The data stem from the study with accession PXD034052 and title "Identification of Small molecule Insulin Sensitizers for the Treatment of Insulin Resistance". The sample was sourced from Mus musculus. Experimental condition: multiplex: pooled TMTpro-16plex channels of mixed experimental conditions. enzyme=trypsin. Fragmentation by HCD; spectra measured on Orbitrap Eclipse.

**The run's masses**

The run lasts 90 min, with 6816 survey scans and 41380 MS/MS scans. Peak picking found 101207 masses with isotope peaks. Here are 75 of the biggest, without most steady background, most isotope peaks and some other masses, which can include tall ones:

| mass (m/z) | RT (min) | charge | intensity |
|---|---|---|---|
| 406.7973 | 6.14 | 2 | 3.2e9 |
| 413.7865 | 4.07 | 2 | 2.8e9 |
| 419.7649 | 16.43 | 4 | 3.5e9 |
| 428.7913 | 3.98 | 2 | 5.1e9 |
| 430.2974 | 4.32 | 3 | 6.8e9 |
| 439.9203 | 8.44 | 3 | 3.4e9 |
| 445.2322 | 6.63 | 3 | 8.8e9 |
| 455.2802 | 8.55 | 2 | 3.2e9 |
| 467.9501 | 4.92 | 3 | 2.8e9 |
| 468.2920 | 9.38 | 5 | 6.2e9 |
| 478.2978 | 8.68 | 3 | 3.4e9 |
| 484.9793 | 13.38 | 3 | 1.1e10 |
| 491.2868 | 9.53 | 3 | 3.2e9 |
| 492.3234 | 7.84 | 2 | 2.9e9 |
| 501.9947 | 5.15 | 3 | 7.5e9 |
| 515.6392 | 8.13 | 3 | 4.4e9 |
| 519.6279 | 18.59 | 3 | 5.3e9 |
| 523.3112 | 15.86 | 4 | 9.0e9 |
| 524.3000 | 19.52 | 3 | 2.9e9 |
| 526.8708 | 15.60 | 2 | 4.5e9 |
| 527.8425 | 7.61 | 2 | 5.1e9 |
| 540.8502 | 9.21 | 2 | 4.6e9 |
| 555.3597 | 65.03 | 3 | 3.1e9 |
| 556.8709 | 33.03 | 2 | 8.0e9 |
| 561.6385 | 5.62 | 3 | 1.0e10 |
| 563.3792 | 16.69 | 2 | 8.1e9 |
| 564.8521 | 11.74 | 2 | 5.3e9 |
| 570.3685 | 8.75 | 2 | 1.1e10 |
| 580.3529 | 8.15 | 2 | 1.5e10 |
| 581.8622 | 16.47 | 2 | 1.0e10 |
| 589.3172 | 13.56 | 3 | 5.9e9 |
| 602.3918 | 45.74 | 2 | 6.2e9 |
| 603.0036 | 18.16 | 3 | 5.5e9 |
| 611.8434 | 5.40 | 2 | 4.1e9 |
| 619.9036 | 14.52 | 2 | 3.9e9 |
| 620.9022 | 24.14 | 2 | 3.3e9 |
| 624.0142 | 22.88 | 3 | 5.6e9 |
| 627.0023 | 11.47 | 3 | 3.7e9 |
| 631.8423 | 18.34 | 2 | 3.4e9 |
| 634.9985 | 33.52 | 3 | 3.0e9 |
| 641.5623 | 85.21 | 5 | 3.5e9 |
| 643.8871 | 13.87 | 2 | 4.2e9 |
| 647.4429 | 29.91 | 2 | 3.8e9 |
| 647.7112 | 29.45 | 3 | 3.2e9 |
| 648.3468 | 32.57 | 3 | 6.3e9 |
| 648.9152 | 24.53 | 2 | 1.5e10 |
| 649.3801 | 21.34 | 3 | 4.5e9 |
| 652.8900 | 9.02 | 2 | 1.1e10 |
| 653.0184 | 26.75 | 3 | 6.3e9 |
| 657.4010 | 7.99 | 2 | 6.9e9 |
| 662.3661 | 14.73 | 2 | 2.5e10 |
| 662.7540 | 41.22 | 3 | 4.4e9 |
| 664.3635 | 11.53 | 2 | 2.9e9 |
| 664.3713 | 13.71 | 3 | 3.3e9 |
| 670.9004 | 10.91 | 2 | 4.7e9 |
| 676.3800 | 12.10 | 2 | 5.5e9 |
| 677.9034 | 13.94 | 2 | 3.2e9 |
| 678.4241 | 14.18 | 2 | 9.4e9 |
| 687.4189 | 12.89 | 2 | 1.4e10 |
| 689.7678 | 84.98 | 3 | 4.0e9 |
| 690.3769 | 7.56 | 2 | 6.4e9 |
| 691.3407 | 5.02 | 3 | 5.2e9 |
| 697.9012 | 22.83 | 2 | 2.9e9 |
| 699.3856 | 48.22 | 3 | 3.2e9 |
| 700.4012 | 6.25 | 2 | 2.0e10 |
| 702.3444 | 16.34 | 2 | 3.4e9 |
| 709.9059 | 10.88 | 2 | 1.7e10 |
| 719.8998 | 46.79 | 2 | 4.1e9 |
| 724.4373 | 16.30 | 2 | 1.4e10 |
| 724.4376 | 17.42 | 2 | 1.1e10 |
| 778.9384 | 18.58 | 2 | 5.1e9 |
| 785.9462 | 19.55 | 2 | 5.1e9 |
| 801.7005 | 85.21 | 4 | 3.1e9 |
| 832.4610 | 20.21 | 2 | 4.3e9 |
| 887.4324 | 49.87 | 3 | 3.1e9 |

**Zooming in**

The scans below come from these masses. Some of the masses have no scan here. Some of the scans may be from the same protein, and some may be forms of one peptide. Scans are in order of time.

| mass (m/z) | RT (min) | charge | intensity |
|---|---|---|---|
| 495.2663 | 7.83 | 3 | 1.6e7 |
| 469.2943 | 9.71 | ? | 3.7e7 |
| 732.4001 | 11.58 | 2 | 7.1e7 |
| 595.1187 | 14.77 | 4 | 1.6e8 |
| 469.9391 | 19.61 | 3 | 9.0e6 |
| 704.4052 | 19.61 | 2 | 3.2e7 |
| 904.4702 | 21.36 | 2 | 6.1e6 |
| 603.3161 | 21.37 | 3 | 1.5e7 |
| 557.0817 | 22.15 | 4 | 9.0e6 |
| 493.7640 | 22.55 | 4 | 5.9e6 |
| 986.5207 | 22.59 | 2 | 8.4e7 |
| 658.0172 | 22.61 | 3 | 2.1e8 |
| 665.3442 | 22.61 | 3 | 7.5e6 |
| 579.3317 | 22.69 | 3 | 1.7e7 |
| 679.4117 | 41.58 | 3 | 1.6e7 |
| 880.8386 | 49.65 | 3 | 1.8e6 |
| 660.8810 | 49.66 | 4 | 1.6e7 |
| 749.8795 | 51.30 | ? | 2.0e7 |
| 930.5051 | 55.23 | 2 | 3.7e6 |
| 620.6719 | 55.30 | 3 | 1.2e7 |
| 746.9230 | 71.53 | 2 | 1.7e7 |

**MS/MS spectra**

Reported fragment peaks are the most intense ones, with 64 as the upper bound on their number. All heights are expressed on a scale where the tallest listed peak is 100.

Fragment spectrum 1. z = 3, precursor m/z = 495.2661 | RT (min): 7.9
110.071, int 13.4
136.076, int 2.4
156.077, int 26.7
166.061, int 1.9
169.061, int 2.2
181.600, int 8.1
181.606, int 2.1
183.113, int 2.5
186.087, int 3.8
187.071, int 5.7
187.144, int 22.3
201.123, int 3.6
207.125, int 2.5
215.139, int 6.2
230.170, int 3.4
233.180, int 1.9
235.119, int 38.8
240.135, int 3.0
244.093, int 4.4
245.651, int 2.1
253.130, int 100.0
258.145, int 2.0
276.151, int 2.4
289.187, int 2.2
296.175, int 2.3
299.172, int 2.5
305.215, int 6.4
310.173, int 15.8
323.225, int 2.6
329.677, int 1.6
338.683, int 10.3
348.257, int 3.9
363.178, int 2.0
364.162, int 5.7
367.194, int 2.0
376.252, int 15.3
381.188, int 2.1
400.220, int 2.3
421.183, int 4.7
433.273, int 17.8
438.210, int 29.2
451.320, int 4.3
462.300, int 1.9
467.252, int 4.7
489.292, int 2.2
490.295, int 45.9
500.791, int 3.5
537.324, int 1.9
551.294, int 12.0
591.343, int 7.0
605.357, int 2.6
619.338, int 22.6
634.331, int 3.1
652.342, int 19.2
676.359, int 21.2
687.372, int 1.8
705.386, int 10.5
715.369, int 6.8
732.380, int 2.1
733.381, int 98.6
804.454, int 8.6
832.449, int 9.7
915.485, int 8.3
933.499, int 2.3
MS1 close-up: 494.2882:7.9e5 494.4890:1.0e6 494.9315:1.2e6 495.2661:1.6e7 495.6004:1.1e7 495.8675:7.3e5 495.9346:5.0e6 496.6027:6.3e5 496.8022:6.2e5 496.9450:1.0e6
What each peak is: 110.071 = immonium H; 156.077 = y1; 169.061 = internal GE-18; 183.113 = internal VT-18; 186.087 = internal GQ; 187.071 = internal GE; 187.144 = internal TL-28; 201.123 = internal VT; 215.139 = internal TL; 235.119 = y2-18; 240.135 = internal GVT-18; 244.093 = internal GGE; 253.130 = y2; 258.145 = internal GVT; 276.151 = y5^2; 299.172 = internal LGQ; 305.215 = tag ion; 348.257 = a1; 363.178 = y3-18; 364.162 = y3-17; 376.252 = b1; 381.188 = y3; 400.220 = internal TLGQ; 421.183 = y4-17; 433.273 = b2; 438.210 = y4; 462.300 = a3; 490.295 = b3; 551.294 = y5; 591.343 = a4; 619.338 = b4; 634.331 = y6-18; 652.342 = y6; 676.359 = b5; 705.386 = a6; 715.369 = b6-18; 733.381 = b6; 804.454 = a7; 832.449 = b7; 915.485 = b8-18; 933.499 = b8
Hits:
1) [TMTpro]-AGGEGGVTLGQPH [0.99]
Protein: Eukaryotic translation initiation factor 2 subunit 3, X-linked (Eif2s3x, Q9Z0N1)

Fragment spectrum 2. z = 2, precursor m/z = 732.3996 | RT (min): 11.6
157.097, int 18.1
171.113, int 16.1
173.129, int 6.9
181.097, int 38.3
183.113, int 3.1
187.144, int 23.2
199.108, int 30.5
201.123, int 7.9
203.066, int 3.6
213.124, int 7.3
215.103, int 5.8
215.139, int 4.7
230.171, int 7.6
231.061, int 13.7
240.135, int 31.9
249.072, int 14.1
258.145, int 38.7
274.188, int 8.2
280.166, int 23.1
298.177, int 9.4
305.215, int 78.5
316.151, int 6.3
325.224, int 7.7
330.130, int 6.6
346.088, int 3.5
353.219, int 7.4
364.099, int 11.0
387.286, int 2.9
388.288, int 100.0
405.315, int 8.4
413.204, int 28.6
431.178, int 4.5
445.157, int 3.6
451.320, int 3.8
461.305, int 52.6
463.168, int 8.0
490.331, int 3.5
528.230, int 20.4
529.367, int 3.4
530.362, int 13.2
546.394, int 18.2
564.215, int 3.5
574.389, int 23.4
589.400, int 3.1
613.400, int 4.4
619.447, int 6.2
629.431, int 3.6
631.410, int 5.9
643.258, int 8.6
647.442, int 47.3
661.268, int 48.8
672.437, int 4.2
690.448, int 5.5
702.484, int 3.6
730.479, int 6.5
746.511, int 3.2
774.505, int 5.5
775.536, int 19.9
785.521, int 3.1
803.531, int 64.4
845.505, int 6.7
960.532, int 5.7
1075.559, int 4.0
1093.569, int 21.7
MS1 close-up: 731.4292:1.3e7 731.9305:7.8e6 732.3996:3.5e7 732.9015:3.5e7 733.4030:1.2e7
What each peak is: 157.097 = b2; 231.061 = y2-18; 240.135 = b3-18; 249.072 = y2; 258.145 = b3; 280.166 = internal PTV-18; 298.177 = internal PTV; 305.215 = tag ion; 316.151 = internal TVD; 330.130 = internal VDD; 346.088 = y3-18; 353.219 = b4-18; 364.099 = y3; 413.204 = internal PTVD; 431.178 = internal TVDD; 445.157 = y4-18; 463.168 = y4; 528.230 = internal PTVDD; 564.215 = y5; 613.400 = internal K[TMTpro]PT-18; 629.431 = internal TIK[TMTpro]-18; 631.410 = internal K[TMTpro]PT; 643.258 = y6-18; 647.442 = internal TIK[TMTpro]; 661.268 = y6; 730.479 = internal K[TMTpro]PTV; 746.511 = internal VTIK[TMTpro]; 775.536 = a5; 785.521 = b5-18; 803.531 = b5; 1075.559 = y7-18; 1093.569 = y7
Hits:
1) GVTIK[TMTpro]PTVDDD [0.99]
Protein: Eukaryotic translation initiation factor 2 subunit 3, X-linked (Eif2s3x, Q9Z0N1)

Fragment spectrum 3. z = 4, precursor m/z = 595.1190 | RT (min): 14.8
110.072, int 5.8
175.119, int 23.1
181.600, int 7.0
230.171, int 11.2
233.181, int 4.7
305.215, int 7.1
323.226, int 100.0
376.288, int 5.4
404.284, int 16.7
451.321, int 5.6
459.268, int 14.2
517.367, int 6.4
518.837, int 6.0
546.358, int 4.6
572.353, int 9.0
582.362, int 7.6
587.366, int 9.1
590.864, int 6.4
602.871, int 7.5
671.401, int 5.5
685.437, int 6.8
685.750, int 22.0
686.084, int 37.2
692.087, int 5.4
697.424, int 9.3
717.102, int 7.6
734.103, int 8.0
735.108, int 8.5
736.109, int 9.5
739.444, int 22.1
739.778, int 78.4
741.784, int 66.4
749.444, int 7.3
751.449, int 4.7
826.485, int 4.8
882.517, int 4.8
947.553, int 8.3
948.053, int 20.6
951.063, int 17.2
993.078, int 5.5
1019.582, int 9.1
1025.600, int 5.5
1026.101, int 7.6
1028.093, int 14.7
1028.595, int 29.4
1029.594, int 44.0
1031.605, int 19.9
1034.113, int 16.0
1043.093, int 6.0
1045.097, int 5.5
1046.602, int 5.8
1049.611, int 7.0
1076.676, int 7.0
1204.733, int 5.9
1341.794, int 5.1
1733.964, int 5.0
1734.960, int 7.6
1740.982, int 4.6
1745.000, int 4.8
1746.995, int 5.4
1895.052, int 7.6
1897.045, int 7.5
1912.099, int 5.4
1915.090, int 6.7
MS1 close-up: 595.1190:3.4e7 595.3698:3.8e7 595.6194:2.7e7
What each peak is: no assignments
Hits: not identified

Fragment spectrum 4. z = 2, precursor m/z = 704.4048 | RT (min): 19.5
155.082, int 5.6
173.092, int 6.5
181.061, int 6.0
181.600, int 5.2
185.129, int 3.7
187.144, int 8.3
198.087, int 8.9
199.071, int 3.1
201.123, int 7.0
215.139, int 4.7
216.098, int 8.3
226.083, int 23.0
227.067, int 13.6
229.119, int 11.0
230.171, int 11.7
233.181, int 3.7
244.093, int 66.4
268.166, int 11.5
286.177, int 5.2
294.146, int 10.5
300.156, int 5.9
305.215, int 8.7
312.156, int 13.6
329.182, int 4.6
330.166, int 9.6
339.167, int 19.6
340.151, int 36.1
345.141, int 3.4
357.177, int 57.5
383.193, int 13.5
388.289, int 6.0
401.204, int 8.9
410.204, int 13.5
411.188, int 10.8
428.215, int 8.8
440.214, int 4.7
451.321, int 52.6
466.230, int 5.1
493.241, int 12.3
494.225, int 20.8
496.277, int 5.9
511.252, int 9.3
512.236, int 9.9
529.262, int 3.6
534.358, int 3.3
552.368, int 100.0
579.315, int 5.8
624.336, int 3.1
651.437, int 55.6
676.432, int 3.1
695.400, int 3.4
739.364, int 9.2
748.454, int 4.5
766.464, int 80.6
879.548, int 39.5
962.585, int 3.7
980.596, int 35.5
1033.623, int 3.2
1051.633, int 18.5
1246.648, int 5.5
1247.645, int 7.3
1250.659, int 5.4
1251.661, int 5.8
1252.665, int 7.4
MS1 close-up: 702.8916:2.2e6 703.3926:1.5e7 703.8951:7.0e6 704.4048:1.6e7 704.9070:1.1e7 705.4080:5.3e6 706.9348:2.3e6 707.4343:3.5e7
What each peak is: 155.082 = internal AT-18; 173.092 = internal AT; 185.129 = internal LA; 187.144 = internal TL-28; 201.123 = internal VT; 215.139 = internal TL; 216.098 = a2; 226.083 = b2-18; 227.067 = b2-17; 229.119 = internal DL; 244.093 = b2; 268.166 = internal LAT-18; 286.177 = internal LAT; 300.156 = internal DLA; 305.215 = tag ion; 312.156 = internal TLD-18; 329.182 = a3; 330.166 = internal TLD; 339.167 = b3-18; 340.151 = b3-17; 357.177 = b3; 401.204 = internal DLAT; 410.204 = b4-18; 411.188 = b4-17; 428.215 = b4; 451.321 = y1; 511.252 = b5-18; 512.236 = b5-17; 529.262 = b5; 534.358 = y2-18; 552.368 = y2; 624.336 = b6-18; 651.437 = y3; 695.400 = parent-18^2; 739.364 = b7-18; 748.454 = y4-18; 766.464 = y4; 879.548 = y5; 962.585 = y6-18; 980.596 = y6; 1033.623 = y7-18; 1051.633 = y7
Hits:
1) QDLATLDVTK[TMTpro] [0.99]
Protein: Eukaryotic translation initiation factor 2 subunit 3, X-linked (Eif2s3x, Q9Z0N1) (or a close relative)

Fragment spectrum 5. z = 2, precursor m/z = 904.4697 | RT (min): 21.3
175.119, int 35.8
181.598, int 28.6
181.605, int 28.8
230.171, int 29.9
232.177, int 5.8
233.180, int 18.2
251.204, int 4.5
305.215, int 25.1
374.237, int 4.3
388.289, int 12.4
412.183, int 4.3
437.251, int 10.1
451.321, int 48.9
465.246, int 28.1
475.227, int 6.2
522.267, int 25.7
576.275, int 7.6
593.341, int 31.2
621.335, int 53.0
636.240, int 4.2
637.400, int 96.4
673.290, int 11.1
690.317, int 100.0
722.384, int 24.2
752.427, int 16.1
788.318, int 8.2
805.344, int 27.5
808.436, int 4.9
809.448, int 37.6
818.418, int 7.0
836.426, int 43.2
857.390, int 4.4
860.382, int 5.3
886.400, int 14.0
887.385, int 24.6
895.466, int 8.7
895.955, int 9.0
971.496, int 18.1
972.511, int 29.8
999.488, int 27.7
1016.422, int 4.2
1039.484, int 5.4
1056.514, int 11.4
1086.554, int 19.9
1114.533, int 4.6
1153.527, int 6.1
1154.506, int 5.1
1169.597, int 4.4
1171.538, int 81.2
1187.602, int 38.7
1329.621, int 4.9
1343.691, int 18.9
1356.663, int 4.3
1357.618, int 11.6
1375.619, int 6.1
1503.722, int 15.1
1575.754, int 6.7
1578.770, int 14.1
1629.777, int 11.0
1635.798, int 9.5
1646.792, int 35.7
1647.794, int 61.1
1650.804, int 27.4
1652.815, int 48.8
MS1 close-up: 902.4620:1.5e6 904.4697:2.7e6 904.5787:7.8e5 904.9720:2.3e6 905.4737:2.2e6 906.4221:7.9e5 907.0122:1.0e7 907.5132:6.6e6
What each peak is: 305.215 = tag ion; 437.251 = a1; 451.321 = y1; 465.246 = b1; 522.267 = b2; 593.341 = a3; 621.335 = b3; 637.400 = y2; 722.384 = b4; 752.427 = y3; 808.436 = a5; 809.448 = y4; 818.418 = b5-18; 836.426 = b5; 895.466 = parent-18^2; 895.955 = parent-17^2; 971.496 = a6; 972.511 = y5; 999.488 = b6; 1039.484 = b7-17; 1056.514 = b7; 1086.554 = y6; 1153.527 = b8-18; 1154.506 = b8-17; 1169.597 = y7-18; 1171.538 = b8; 1187.602 = y7; 1329.621 = a9; 1343.691 = y9; 1357.618 = b9
Hits:
1) [TMTpro]-C[Carbamidomethyl]GVTNYGDWK[TMTpro] [0.99]
Protein: Tetraspanin-6 (Tspan6, O70401)

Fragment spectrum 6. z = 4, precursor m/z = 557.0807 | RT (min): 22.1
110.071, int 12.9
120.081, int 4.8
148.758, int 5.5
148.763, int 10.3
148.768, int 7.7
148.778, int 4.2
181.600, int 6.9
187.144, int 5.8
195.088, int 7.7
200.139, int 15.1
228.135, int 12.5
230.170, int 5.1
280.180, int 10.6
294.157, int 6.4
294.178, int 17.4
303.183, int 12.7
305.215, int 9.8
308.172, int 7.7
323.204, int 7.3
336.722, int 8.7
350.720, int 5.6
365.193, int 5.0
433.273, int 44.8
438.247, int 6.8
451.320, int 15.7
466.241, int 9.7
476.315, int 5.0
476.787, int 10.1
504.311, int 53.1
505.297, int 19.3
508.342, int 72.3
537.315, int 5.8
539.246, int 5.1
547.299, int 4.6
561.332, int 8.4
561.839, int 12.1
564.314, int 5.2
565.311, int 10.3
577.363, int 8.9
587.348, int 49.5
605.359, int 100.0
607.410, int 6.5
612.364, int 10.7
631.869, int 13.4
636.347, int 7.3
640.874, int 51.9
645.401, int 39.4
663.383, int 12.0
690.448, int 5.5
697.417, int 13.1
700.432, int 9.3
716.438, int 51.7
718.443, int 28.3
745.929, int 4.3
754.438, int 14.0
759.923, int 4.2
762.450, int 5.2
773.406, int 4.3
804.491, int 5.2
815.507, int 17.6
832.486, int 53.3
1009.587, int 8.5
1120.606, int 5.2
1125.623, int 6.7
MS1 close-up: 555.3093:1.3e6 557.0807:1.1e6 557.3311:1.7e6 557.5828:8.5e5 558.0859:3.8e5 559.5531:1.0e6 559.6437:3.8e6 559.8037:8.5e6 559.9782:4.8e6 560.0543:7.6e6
What each peak is: 110.071 = immonium H; 195.088 = internal GH; 200.139 = internal IN-28; 228.135 = internal IN; 294.157 = internal GHV; 305.215 = tag ion; 308.172 = internal IGH; 323.204 = y3^2; 365.193 = internal GHVA; 433.273 = b1; 451.320 = y1; 476.315 = a2; 476.787 = y6^2; 504.311 = b2; 505.297 = y7^2; 508.342 = y2; 561.839 = y8^2; 577.363 = a3; 587.348 = b3-18; 605.359 = b3; 612.364 = y9^2; 631.869 = y10-18^2; 640.874 = y10^2; 645.401 = y3; 690.448 = a4; 697.417 = y11^2; 700.432 = b4-18; 716.438 = y4; 718.443 = b4; 745.929 = y12-17^2; 754.438 = y12^2; 804.491 = a5; 815.507 = y5; 832.486 = b5; 1009.587 = y7
Hits:
1) [TMTpro]-QATINIGTIGHVAHGK[TMTpro] [0.99]
Protein: Eukaryotic translation initiation factor 2 subunit 3, X-linked (Eif2s3x, Q9Z0N1) (or a close relative)

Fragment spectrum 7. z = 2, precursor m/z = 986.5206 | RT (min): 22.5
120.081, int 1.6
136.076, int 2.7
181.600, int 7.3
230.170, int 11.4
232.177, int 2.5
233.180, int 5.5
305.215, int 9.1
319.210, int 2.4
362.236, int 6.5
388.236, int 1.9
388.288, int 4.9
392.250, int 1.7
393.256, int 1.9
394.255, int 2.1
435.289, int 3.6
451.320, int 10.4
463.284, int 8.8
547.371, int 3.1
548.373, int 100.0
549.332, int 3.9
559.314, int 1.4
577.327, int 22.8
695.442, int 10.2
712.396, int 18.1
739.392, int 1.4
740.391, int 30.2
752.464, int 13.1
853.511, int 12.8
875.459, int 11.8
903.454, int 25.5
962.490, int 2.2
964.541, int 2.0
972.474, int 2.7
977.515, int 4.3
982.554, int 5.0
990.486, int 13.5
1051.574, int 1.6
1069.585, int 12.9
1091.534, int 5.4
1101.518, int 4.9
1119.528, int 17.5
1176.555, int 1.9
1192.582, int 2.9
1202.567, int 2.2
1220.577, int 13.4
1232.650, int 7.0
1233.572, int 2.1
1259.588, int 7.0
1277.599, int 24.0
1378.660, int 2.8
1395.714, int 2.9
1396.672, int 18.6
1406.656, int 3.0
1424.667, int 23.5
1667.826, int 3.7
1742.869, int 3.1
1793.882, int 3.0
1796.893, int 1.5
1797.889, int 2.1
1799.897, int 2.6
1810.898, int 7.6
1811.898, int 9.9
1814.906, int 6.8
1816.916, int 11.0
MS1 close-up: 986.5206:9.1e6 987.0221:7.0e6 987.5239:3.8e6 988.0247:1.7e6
What each peak is: 120.081 = immonium F; 136.076 = immonium Y; 305.215 = tag ion; 362.236 = b1; 435.289 = a2; 451.320 = y1; 463.284 = b2; 548.373 = y2; 549.332 = a3; 559.314 = b3-18; 577.327 = b3; 695.442 = y3; 712.396 = a4; 740.391 = b4; 752.464 = y4; 853.511 = y5; 875.459 = a5; 903.454 = b5; 962.490 = a6; 964.541 = y6-18; 972.474 = b6-18; 977.515 = parent-18^2; 982.554 = y6; 990.486 = b6; 1051.574 = y7-18; 1069.585 = y7; 1091.534 = a7; 1101.518 = b7-18; 1119.528 = b7; 1192.582 = a8; 1202.567 = b8-18; 1220.577 = b8; 1232.650 = y8; 1259.588 = b9-18; 1277.599 = b9; 1395.714 = y9; 1396.672 = a10; 1406.656 = b10-18; 1424.667 = b10
Hits:
1) [TMTpro]-GTNYYSETGFPK[TMTpro] [0.99]
Protein: Tetraspanin-6 (Tspan6, O70401)

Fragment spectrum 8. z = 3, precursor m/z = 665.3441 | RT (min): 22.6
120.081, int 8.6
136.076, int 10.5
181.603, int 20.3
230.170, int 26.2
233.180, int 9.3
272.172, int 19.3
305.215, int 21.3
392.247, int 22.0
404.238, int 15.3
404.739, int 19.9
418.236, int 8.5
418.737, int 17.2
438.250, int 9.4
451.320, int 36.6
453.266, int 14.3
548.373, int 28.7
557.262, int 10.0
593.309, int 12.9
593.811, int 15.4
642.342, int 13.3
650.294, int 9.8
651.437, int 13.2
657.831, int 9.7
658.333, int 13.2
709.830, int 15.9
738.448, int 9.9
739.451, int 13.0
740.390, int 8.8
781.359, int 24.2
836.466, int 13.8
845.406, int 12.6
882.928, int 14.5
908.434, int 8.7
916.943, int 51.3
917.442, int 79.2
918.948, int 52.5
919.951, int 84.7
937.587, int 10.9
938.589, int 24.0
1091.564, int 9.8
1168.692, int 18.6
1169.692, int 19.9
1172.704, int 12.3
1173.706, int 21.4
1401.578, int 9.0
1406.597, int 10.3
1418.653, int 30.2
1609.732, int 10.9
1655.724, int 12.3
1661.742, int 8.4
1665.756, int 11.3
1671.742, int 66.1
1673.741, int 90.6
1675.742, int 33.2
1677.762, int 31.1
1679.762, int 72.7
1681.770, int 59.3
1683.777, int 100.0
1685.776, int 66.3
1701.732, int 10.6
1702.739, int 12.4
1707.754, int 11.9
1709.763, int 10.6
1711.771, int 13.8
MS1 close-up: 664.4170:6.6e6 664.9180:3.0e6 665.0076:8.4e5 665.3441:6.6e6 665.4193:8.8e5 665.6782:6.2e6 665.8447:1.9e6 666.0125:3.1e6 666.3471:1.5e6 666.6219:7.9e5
What each peak is: 120.081 = immonium F; 136.076 = immonium Y; 305.215 = tag ion; 451.320 = y1; 548.373 = y2; 740.390 = b4; 1091.564 = y7
Hits:
1) [TMTpro]-GTNYYSETGFPK[TMTpro] + a sodium ion in place of a proton (+21.982 Da) (site open) [0.40]
Protein: Tetraspanin-6 (Tspan6, O70401), if the peptide is right

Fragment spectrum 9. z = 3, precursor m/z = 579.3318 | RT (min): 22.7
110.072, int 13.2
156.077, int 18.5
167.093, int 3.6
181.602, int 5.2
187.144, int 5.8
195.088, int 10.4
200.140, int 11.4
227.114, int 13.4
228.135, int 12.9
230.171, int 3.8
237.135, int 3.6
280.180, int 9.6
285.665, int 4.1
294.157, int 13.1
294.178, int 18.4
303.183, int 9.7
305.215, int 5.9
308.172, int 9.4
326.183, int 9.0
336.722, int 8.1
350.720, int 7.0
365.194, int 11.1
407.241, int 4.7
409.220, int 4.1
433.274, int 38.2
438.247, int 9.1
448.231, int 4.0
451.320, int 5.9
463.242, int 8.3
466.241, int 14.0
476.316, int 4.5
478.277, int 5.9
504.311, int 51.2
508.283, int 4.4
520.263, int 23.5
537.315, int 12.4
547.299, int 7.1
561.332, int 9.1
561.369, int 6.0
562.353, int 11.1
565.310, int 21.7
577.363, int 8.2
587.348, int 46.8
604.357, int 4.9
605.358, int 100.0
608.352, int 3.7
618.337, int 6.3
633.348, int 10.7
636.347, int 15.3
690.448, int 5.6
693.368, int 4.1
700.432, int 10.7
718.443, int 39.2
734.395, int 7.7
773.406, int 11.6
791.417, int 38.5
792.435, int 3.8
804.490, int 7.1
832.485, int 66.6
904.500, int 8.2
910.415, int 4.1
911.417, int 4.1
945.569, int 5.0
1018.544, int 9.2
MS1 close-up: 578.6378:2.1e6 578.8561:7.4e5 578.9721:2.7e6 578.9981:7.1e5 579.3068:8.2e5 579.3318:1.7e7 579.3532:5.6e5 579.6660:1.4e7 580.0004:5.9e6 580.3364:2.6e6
Relative to scan 6, this peptide measures about 489.32 Da lighter. Recurring here: scan 6's b1, b2, b3, b4 and b5. Moved by the same mass: that scan's y3 to 156.077 (y1 here), y4 to 227.114 (y2 here), y5 to 326.183 (y3 here), y7 to 520.263 (y5 here).
What each peak is: 110.072 = immonium H; 156.077 = y1; 167.093 = internal GH-28; 195.088 = internal GH; 200.140 = internal IN-28; 227.114 = y2; 228.135 = internal IN; 237.135 = internal HV; 294.157 = internal GHV; 305.215 = tag ion; 308.172 = y3-18; 326.183 = y3; 365.194 = internal GHVA; 407.241 = internal IGHV; 409.220 = internal TIGH; 433.274 = b1; 463.242 = y4; 476.316 = a2; 504.311 = b2; 520.263 = y5; 577.363 = a3; 587.348 = b3-18; 605.358 = b3; 633.348 = y6; 690.448 = a4; 700.432 = b4-18; 718.443 = b4; 734.395 = y7; 773.406 = y8-18; 791.417 = y8; 804.490 = a5; 832.485 = b5; 904.500 = y9; 945.569 = b6; 1018.544 = y10
Hits:
1) [TMTpro]-QATINIGTIGHVAH [0.99]
Protein: Eukaryotic translation initiation factor 2 subunit 3, X-linked (Eif2s3x, Q9Z0N1) (or a close relative)

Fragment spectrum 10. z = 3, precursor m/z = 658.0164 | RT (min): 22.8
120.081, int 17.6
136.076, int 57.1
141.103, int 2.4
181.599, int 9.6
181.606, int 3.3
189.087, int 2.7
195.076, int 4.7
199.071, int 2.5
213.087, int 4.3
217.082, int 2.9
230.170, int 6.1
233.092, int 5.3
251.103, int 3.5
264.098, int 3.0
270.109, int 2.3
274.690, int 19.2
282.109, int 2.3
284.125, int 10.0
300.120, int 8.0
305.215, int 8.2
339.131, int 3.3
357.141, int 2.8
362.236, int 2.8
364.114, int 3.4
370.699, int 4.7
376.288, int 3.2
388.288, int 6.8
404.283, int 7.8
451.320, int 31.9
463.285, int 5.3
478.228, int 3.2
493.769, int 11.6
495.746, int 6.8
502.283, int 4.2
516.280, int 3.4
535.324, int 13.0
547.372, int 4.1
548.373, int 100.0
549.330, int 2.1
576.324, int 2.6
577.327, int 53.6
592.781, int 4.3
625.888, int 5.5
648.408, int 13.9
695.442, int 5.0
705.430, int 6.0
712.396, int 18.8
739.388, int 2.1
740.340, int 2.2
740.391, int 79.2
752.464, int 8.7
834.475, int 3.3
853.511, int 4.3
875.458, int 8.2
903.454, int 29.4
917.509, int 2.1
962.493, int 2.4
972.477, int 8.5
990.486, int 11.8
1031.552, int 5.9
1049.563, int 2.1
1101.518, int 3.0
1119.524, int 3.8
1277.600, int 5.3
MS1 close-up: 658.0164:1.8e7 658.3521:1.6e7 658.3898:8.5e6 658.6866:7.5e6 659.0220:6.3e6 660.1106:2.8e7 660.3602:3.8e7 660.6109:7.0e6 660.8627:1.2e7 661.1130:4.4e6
Same neutral mass as scan 7, at another charge and at about the same time. Recurring here: scan 7's b6, b7, b9, y1, y2, y3, y4 and y5.
What each peak is: 120.081 = immonium F; 136.076 = immonium Y; 189.087 = internal SE-28; 199.071 = internal SE-18; 217.082 = internal SE; 233.092 = internal YS-18; 251.103 = internal YS; 274.690 = y2^2; 305.215 = tag ion; 362.236 = b1; 451.320 = y1; 463.285 = b2; 548.373 = y2; 549.330 = a3; 577.327 = b3; 695.442 = y3; 712.396 = a4; 740.391 = b4; 752.464 = y4; 853.511 = y5; 875.458 = a5; 903.454 = b5; 962.493 = a6; 972.477 = b6-18; 990.486 = b6; 1101.518 = b7-18; 1119.524 = b7; 1277.600 = b9
Hits:
1) [TMTpro]-GTNYYSETGFPK[TMTpro] [0.99]
Protein: Tetraspanin-6 (Tspan6, O70401)

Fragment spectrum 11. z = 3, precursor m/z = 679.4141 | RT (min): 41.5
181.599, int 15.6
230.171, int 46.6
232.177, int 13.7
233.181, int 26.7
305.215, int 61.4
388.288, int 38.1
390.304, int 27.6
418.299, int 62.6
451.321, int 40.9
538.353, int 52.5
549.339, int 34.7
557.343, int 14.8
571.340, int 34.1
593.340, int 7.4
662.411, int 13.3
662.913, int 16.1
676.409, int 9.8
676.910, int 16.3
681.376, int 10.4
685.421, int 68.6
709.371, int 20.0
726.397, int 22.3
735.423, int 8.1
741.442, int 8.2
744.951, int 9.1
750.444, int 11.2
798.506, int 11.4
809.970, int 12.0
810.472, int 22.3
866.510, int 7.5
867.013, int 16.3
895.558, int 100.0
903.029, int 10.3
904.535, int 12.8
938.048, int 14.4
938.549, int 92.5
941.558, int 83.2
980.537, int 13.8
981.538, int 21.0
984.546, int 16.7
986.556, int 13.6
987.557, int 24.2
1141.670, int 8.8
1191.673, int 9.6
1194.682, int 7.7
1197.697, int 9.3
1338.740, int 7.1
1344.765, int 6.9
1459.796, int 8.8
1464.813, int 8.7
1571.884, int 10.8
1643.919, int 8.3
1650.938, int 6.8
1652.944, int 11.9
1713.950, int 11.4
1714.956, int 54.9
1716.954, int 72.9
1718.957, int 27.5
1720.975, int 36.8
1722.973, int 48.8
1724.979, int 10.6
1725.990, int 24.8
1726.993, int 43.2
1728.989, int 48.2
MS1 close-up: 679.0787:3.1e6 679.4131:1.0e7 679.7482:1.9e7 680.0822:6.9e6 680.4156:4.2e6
What each peak is: 305.215 = tag ion; 390.304 = a1; 418.299 = b1; 451.321 = y1; 538.353 = y2; 549.339 = b2; 571.340 = b4^2; 676.409 = b6^2; 681.376 = a3; 685.421 = y3; 709.371 = b3; 798.506 = y4; 809.970 = y8^2; 810.472 = y8^2 13C; 895.558 = y5; 1141.670 = b4
Hits:
1) [TMTpro]-LMC[Carbamidomethyl]K[TMTpro]PIFSK[TMTpro] [0.99]
Protein: Eukaryotic translation initiation factor 2 subunit 3, X-linked (Eif2s3x, Q9Z0N1) (or a close relative)

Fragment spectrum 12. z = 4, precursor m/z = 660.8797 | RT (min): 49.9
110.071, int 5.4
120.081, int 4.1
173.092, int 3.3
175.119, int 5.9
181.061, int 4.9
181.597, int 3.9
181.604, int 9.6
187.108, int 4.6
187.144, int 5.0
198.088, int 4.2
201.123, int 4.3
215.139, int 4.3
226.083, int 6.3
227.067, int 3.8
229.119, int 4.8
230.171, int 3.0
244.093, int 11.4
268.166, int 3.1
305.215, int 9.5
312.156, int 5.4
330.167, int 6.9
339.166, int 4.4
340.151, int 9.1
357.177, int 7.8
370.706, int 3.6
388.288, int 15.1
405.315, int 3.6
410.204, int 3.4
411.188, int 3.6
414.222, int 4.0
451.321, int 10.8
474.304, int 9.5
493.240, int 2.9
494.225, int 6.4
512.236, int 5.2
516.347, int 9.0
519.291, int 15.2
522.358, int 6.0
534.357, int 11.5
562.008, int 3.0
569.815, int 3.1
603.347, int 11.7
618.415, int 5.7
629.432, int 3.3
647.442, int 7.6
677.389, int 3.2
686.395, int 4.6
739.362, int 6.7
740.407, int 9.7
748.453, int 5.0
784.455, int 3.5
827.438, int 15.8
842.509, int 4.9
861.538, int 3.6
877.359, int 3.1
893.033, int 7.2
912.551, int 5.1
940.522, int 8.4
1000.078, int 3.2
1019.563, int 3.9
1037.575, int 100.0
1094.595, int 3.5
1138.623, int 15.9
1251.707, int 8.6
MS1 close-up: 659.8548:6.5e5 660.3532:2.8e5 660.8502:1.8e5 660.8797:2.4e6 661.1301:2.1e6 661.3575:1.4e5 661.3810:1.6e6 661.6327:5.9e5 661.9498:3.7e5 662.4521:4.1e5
What each peak is: 110.071 = immonium H; 173.092 = internal AT; 175.119 = y1; 187.144 = internal TL-28; 201.123 = internal VT; 215.139 = internal TL; 226.083 = b2-18; 227.067 = b2-17; 229.119 = internal DL; 244.093 = b2; 305.215 = tag ion; 312.156 = internal TLD-18; 330.167 = internal TLD; 339.166 = b3-18; 340.151 = b3-17; 357.177 = b3; 370.706 = y6^2; 410.204 = b4-18; 411.188 = b4-17; 414.222 = y7^2; 474.304 = y4; 512.236 = b5-17; 516.347 = internal TK[TMTpro]-18; 519.291 = y9^2; 534.357 = internal TK[TMTpro]; 562.008 = y12^3; 569.815 = y10^2; 603.347 = y5; 629.432 = internal TK[TMTpro]L-18; 647.442 = internal TK[TMTpro]L; 686.395 = b10-18^2; 739.362 = b7-18; 740.407 = y6; 748.453 = internal DVTK[TMTpro]; 827.438 = y7; 842.509 = y12^2; 893.033 = y13^2; 940.522 = y8; 1000.078 = y15^2; 1037.575 = y9; 1138.623 = y10; 1251.707 = y11
Hits:
1) QDLATLDVTK[TMTpro]LTPLSHEVISR [0.99]
Protein: Eukaryotic translation initiation factor 2 subunit 3, X-linked (Eif2s3x, Q9Z0N1)

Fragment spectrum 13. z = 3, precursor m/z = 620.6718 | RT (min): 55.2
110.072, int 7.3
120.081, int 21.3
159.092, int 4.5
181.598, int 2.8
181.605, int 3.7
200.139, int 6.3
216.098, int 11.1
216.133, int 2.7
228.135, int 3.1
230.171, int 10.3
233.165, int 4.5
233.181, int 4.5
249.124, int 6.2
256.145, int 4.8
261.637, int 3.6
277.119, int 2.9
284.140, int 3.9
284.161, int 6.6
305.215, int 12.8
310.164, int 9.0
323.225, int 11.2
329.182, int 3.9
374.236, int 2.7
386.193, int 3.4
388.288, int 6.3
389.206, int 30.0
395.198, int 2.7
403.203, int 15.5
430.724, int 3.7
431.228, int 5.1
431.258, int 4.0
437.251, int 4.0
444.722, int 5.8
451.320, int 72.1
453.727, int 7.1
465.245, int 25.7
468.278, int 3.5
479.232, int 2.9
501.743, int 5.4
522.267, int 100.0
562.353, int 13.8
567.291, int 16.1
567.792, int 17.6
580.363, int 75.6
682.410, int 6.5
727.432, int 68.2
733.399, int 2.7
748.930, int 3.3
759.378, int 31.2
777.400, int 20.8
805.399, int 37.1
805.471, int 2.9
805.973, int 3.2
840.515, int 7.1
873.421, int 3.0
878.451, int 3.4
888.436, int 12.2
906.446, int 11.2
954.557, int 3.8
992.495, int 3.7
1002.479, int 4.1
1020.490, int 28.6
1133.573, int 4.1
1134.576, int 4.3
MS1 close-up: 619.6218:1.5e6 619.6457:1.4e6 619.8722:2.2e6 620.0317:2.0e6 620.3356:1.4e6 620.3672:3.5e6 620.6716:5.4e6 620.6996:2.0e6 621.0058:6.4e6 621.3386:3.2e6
What each peak is: 120.081 = immonium F; 159.092 = immonium W; 200.139 = internal NL-28; 216.098 = internal TN; 228.135 = internal NL; 249.124 = internal FE-28; 256.145 = internal PW-28; 277.119 = internal FE; 284.140 = internal PW; 305.215 = tag ion; 329.182 = internal TNL; 437.251 = a1; 451.320 = y1; 465.245 = b1; 522.267 = b2; 562.353 = y2-18; 580.363 = y2; 727.432 = y3; 759.378 = internal PWTNLF; 777.400 = a4; 805.399 = b4; 840.515 = y4; 878.451 = a5; 888.436 = b5-18; 906.446 = b5; 954.557 = y5; 992.495 = a6; 1002.479 = b6-18; 1020.490 = b6; 1133.573 = b7; 1134.576 = b7 13C
Hits:
1) [TMTpro]-C[Carbamidomethyl]GPWTNLFEK[TMTpro] [0.99]
Protein: Lipid droplet-associated hydrolase (Ldah, Q8BVA5)

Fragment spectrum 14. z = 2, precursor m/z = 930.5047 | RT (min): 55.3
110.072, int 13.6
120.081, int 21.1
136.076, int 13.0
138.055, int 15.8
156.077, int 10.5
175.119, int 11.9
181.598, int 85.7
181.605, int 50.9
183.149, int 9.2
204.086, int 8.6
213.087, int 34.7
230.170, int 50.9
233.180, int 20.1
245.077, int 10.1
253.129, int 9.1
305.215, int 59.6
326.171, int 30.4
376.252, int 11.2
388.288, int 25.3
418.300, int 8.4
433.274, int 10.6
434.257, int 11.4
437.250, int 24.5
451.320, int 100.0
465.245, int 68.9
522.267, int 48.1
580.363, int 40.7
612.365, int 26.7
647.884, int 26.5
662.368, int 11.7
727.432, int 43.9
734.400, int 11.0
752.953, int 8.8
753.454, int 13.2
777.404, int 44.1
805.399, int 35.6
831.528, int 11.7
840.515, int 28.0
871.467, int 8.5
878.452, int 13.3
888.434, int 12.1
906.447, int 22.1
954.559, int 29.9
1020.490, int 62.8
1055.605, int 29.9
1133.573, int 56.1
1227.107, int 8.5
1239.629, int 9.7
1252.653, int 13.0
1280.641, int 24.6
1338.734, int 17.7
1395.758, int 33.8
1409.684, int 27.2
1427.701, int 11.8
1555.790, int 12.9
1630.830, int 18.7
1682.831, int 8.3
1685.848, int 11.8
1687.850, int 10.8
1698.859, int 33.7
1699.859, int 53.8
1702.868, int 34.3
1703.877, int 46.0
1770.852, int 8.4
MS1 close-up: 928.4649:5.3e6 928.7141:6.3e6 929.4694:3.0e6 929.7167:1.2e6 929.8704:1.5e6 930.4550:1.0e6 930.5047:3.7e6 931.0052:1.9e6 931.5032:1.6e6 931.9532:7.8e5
The same neutral mass as scan 13, in a different charge state and at about the same time. Shared peaks include that scan's b5, b6, b7, y1, y2, y3, y4 and y5.
What each peak is: 120.081 = immonium F; 305.215 = tag ion; 437.250 = a1; 451.320 = y1; 465.245 = b1; 522.267 = b2; 580.363 = y2; 727.432 = y3; 777.404 = a4; 805.399 = b4; 840.515 = y4; 878.452 = a5; 888.434 = b5-18; 906.447 = b5; 954.559 = y5; 1020.490 = b6; 1055.605 = y6; 1133.573 = b7; 1252.653 = a8; 1280.641 = b8; 1338.734 = y8; 1395.758 = y9; 1409.684 = b9
Hits:
1) [TMTpro]-C[Carbamidomethyl]GPWTNLFEK[TMTpro] [0.99]
Protein: Lipid droplet-associated hydrolase (Ldah, Q8BVA5)

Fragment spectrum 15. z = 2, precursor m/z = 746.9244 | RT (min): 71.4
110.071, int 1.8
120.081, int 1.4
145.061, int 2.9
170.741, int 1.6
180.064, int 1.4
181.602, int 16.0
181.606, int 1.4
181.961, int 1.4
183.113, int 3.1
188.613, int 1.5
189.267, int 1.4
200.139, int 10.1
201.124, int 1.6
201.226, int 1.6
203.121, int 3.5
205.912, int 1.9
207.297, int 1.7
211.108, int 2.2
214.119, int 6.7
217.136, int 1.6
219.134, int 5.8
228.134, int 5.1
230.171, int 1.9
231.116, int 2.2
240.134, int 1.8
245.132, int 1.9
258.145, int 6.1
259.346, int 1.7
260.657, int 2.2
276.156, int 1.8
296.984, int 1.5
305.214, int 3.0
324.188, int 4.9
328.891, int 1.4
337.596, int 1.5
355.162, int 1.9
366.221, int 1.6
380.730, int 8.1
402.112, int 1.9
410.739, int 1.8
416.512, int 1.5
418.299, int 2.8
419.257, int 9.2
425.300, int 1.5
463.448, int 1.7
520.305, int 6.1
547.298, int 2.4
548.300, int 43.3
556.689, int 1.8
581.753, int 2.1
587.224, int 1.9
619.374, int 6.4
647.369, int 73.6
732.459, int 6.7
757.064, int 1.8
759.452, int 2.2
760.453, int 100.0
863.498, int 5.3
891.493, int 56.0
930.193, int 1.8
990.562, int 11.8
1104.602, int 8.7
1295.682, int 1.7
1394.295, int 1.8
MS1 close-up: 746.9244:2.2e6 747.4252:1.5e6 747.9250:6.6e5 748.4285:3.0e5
What each peak is: 145.061 = internal GS; 200.139 = internal NI-28; 201.124 = y2-18; 203.121 = internal MV-28; 214.119 = internal VN; 217.136 = internal LM-28; 219.134 = y2; 228.134 = internal NI; 231.116 = internal MV; 245.132 = internal LM; 258.145 = y3-18; 276.156 = y3; 305.214 = tag ion; 419.257 = b1; 520.305 = a2; 548.300 = b2; 619.374 = a3; 647.369 = b3; 732.459 = a4; 760.453 = b4; 863.498 = a5; 891.493 = b5; 990.562 = b6; 1104.602 = b7
Hits:
1) [TMTpro]-NEVLMVNIGSL [0.99]
Protein: Eukaryotic translation initiation factor 2 subunit 3, X-linked (Eif2s3x, Q9Z0N1) (or a close relative)

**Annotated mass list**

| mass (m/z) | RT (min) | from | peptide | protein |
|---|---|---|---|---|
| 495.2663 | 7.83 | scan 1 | [TMTpro]-AGGEGGVTLGQPH | Eif2s3x |
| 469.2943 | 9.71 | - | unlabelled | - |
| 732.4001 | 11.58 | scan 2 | GVTIK[TMTpro]PTVDDD | Eif2s3x |
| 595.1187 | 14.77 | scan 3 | unlabelled | - |
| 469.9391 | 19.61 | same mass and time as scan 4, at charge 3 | QDLATLDVTK[TMTpro] | Eif2s3x (or a close relative) |
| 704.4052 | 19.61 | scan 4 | QDLATLDVTK[TMTpro] | Eif2s3x (or a close relative) |
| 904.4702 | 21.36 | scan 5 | [TMTpro]-C[Carbamidomethyl]GVTNYGDWK[TMTpro] | Tspan6 |
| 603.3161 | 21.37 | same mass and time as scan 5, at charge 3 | [TMTpro]-C[Carbamidomethyl]GVTNYGDWK[TMTpro] | Tspan6 |
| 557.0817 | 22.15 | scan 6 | [TMTpro]-QATINIGTIGHVAHGK[TMTpro] | Eif2s3x (or a close relative) |
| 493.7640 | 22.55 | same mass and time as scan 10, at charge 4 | [TMTpro]-GTNYYSETGFPK[TMTpro] | Tspan6 |
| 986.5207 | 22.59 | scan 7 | [TMTpro]-GTNYYSETGFPK[TMTpro] | Tspan6 |
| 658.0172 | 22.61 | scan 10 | [TMTpro]-GTNYYSETGFPK[TMTpro] | Tspan6 |
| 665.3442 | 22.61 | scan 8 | [TMTpro]-GTNYYSETGFPK[TMTpro] with a sodium ion in place of a proton (+21.982 Da) (unlocalised) (only a guess) | Tspan6, if the peptide is right |
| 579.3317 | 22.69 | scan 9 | [TMTpro]-QATINIGTIGHVAH | Eif2s3x (or a close relative) |
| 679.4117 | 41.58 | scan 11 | [TMTpro]-LMC[Carbamidomethyl]K[TMTpro]PIFSK[TMTpro] | Eif2s3x (or a close relative) |
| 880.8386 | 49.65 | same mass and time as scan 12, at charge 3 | QDLATLDVTK[TMTpro]LTPLSHEVISR | Eif2s3x |
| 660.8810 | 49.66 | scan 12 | QDLATLDVTK[TMTpro]LTPLSHEVISR | Eif2s3x |
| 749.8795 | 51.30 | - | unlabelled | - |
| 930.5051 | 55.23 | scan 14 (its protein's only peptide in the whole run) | [TMTpro]-C[Carbamidomethyl]GPWTNLFEK[TMTpro] | Ldah (rests on one peptide) |
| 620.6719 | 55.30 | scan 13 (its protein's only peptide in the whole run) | [TMTpro]-C[Carbamidomethyl]GPWTNLFEK[TMTpro] | Ldah (rests on one peptide) |
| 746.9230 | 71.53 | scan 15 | [TMTpro]-NEVLMVNIGSL | Eif2s3x (or a close relative) |

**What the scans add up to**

- Scans 1, 2, 4, 6, 9, 11, 12 and 15: 8 peptides of Eukaryotic translation initiation factor 2 subunit 3, X-linked (Eif2s3x, Q9Z0N1). These scans cover residues 2-14, 18-54, 309-317, 401-411 and 462-472 of its 472 residues. 5 of the peptides could also come from a close relative.
- Scans 5, 7 and 10: 2 peptides of Tetraspanin-6 (Tspan6, O70401). These scans cover residues 154-175 of its 245 residues. Scan 8 may belong here too.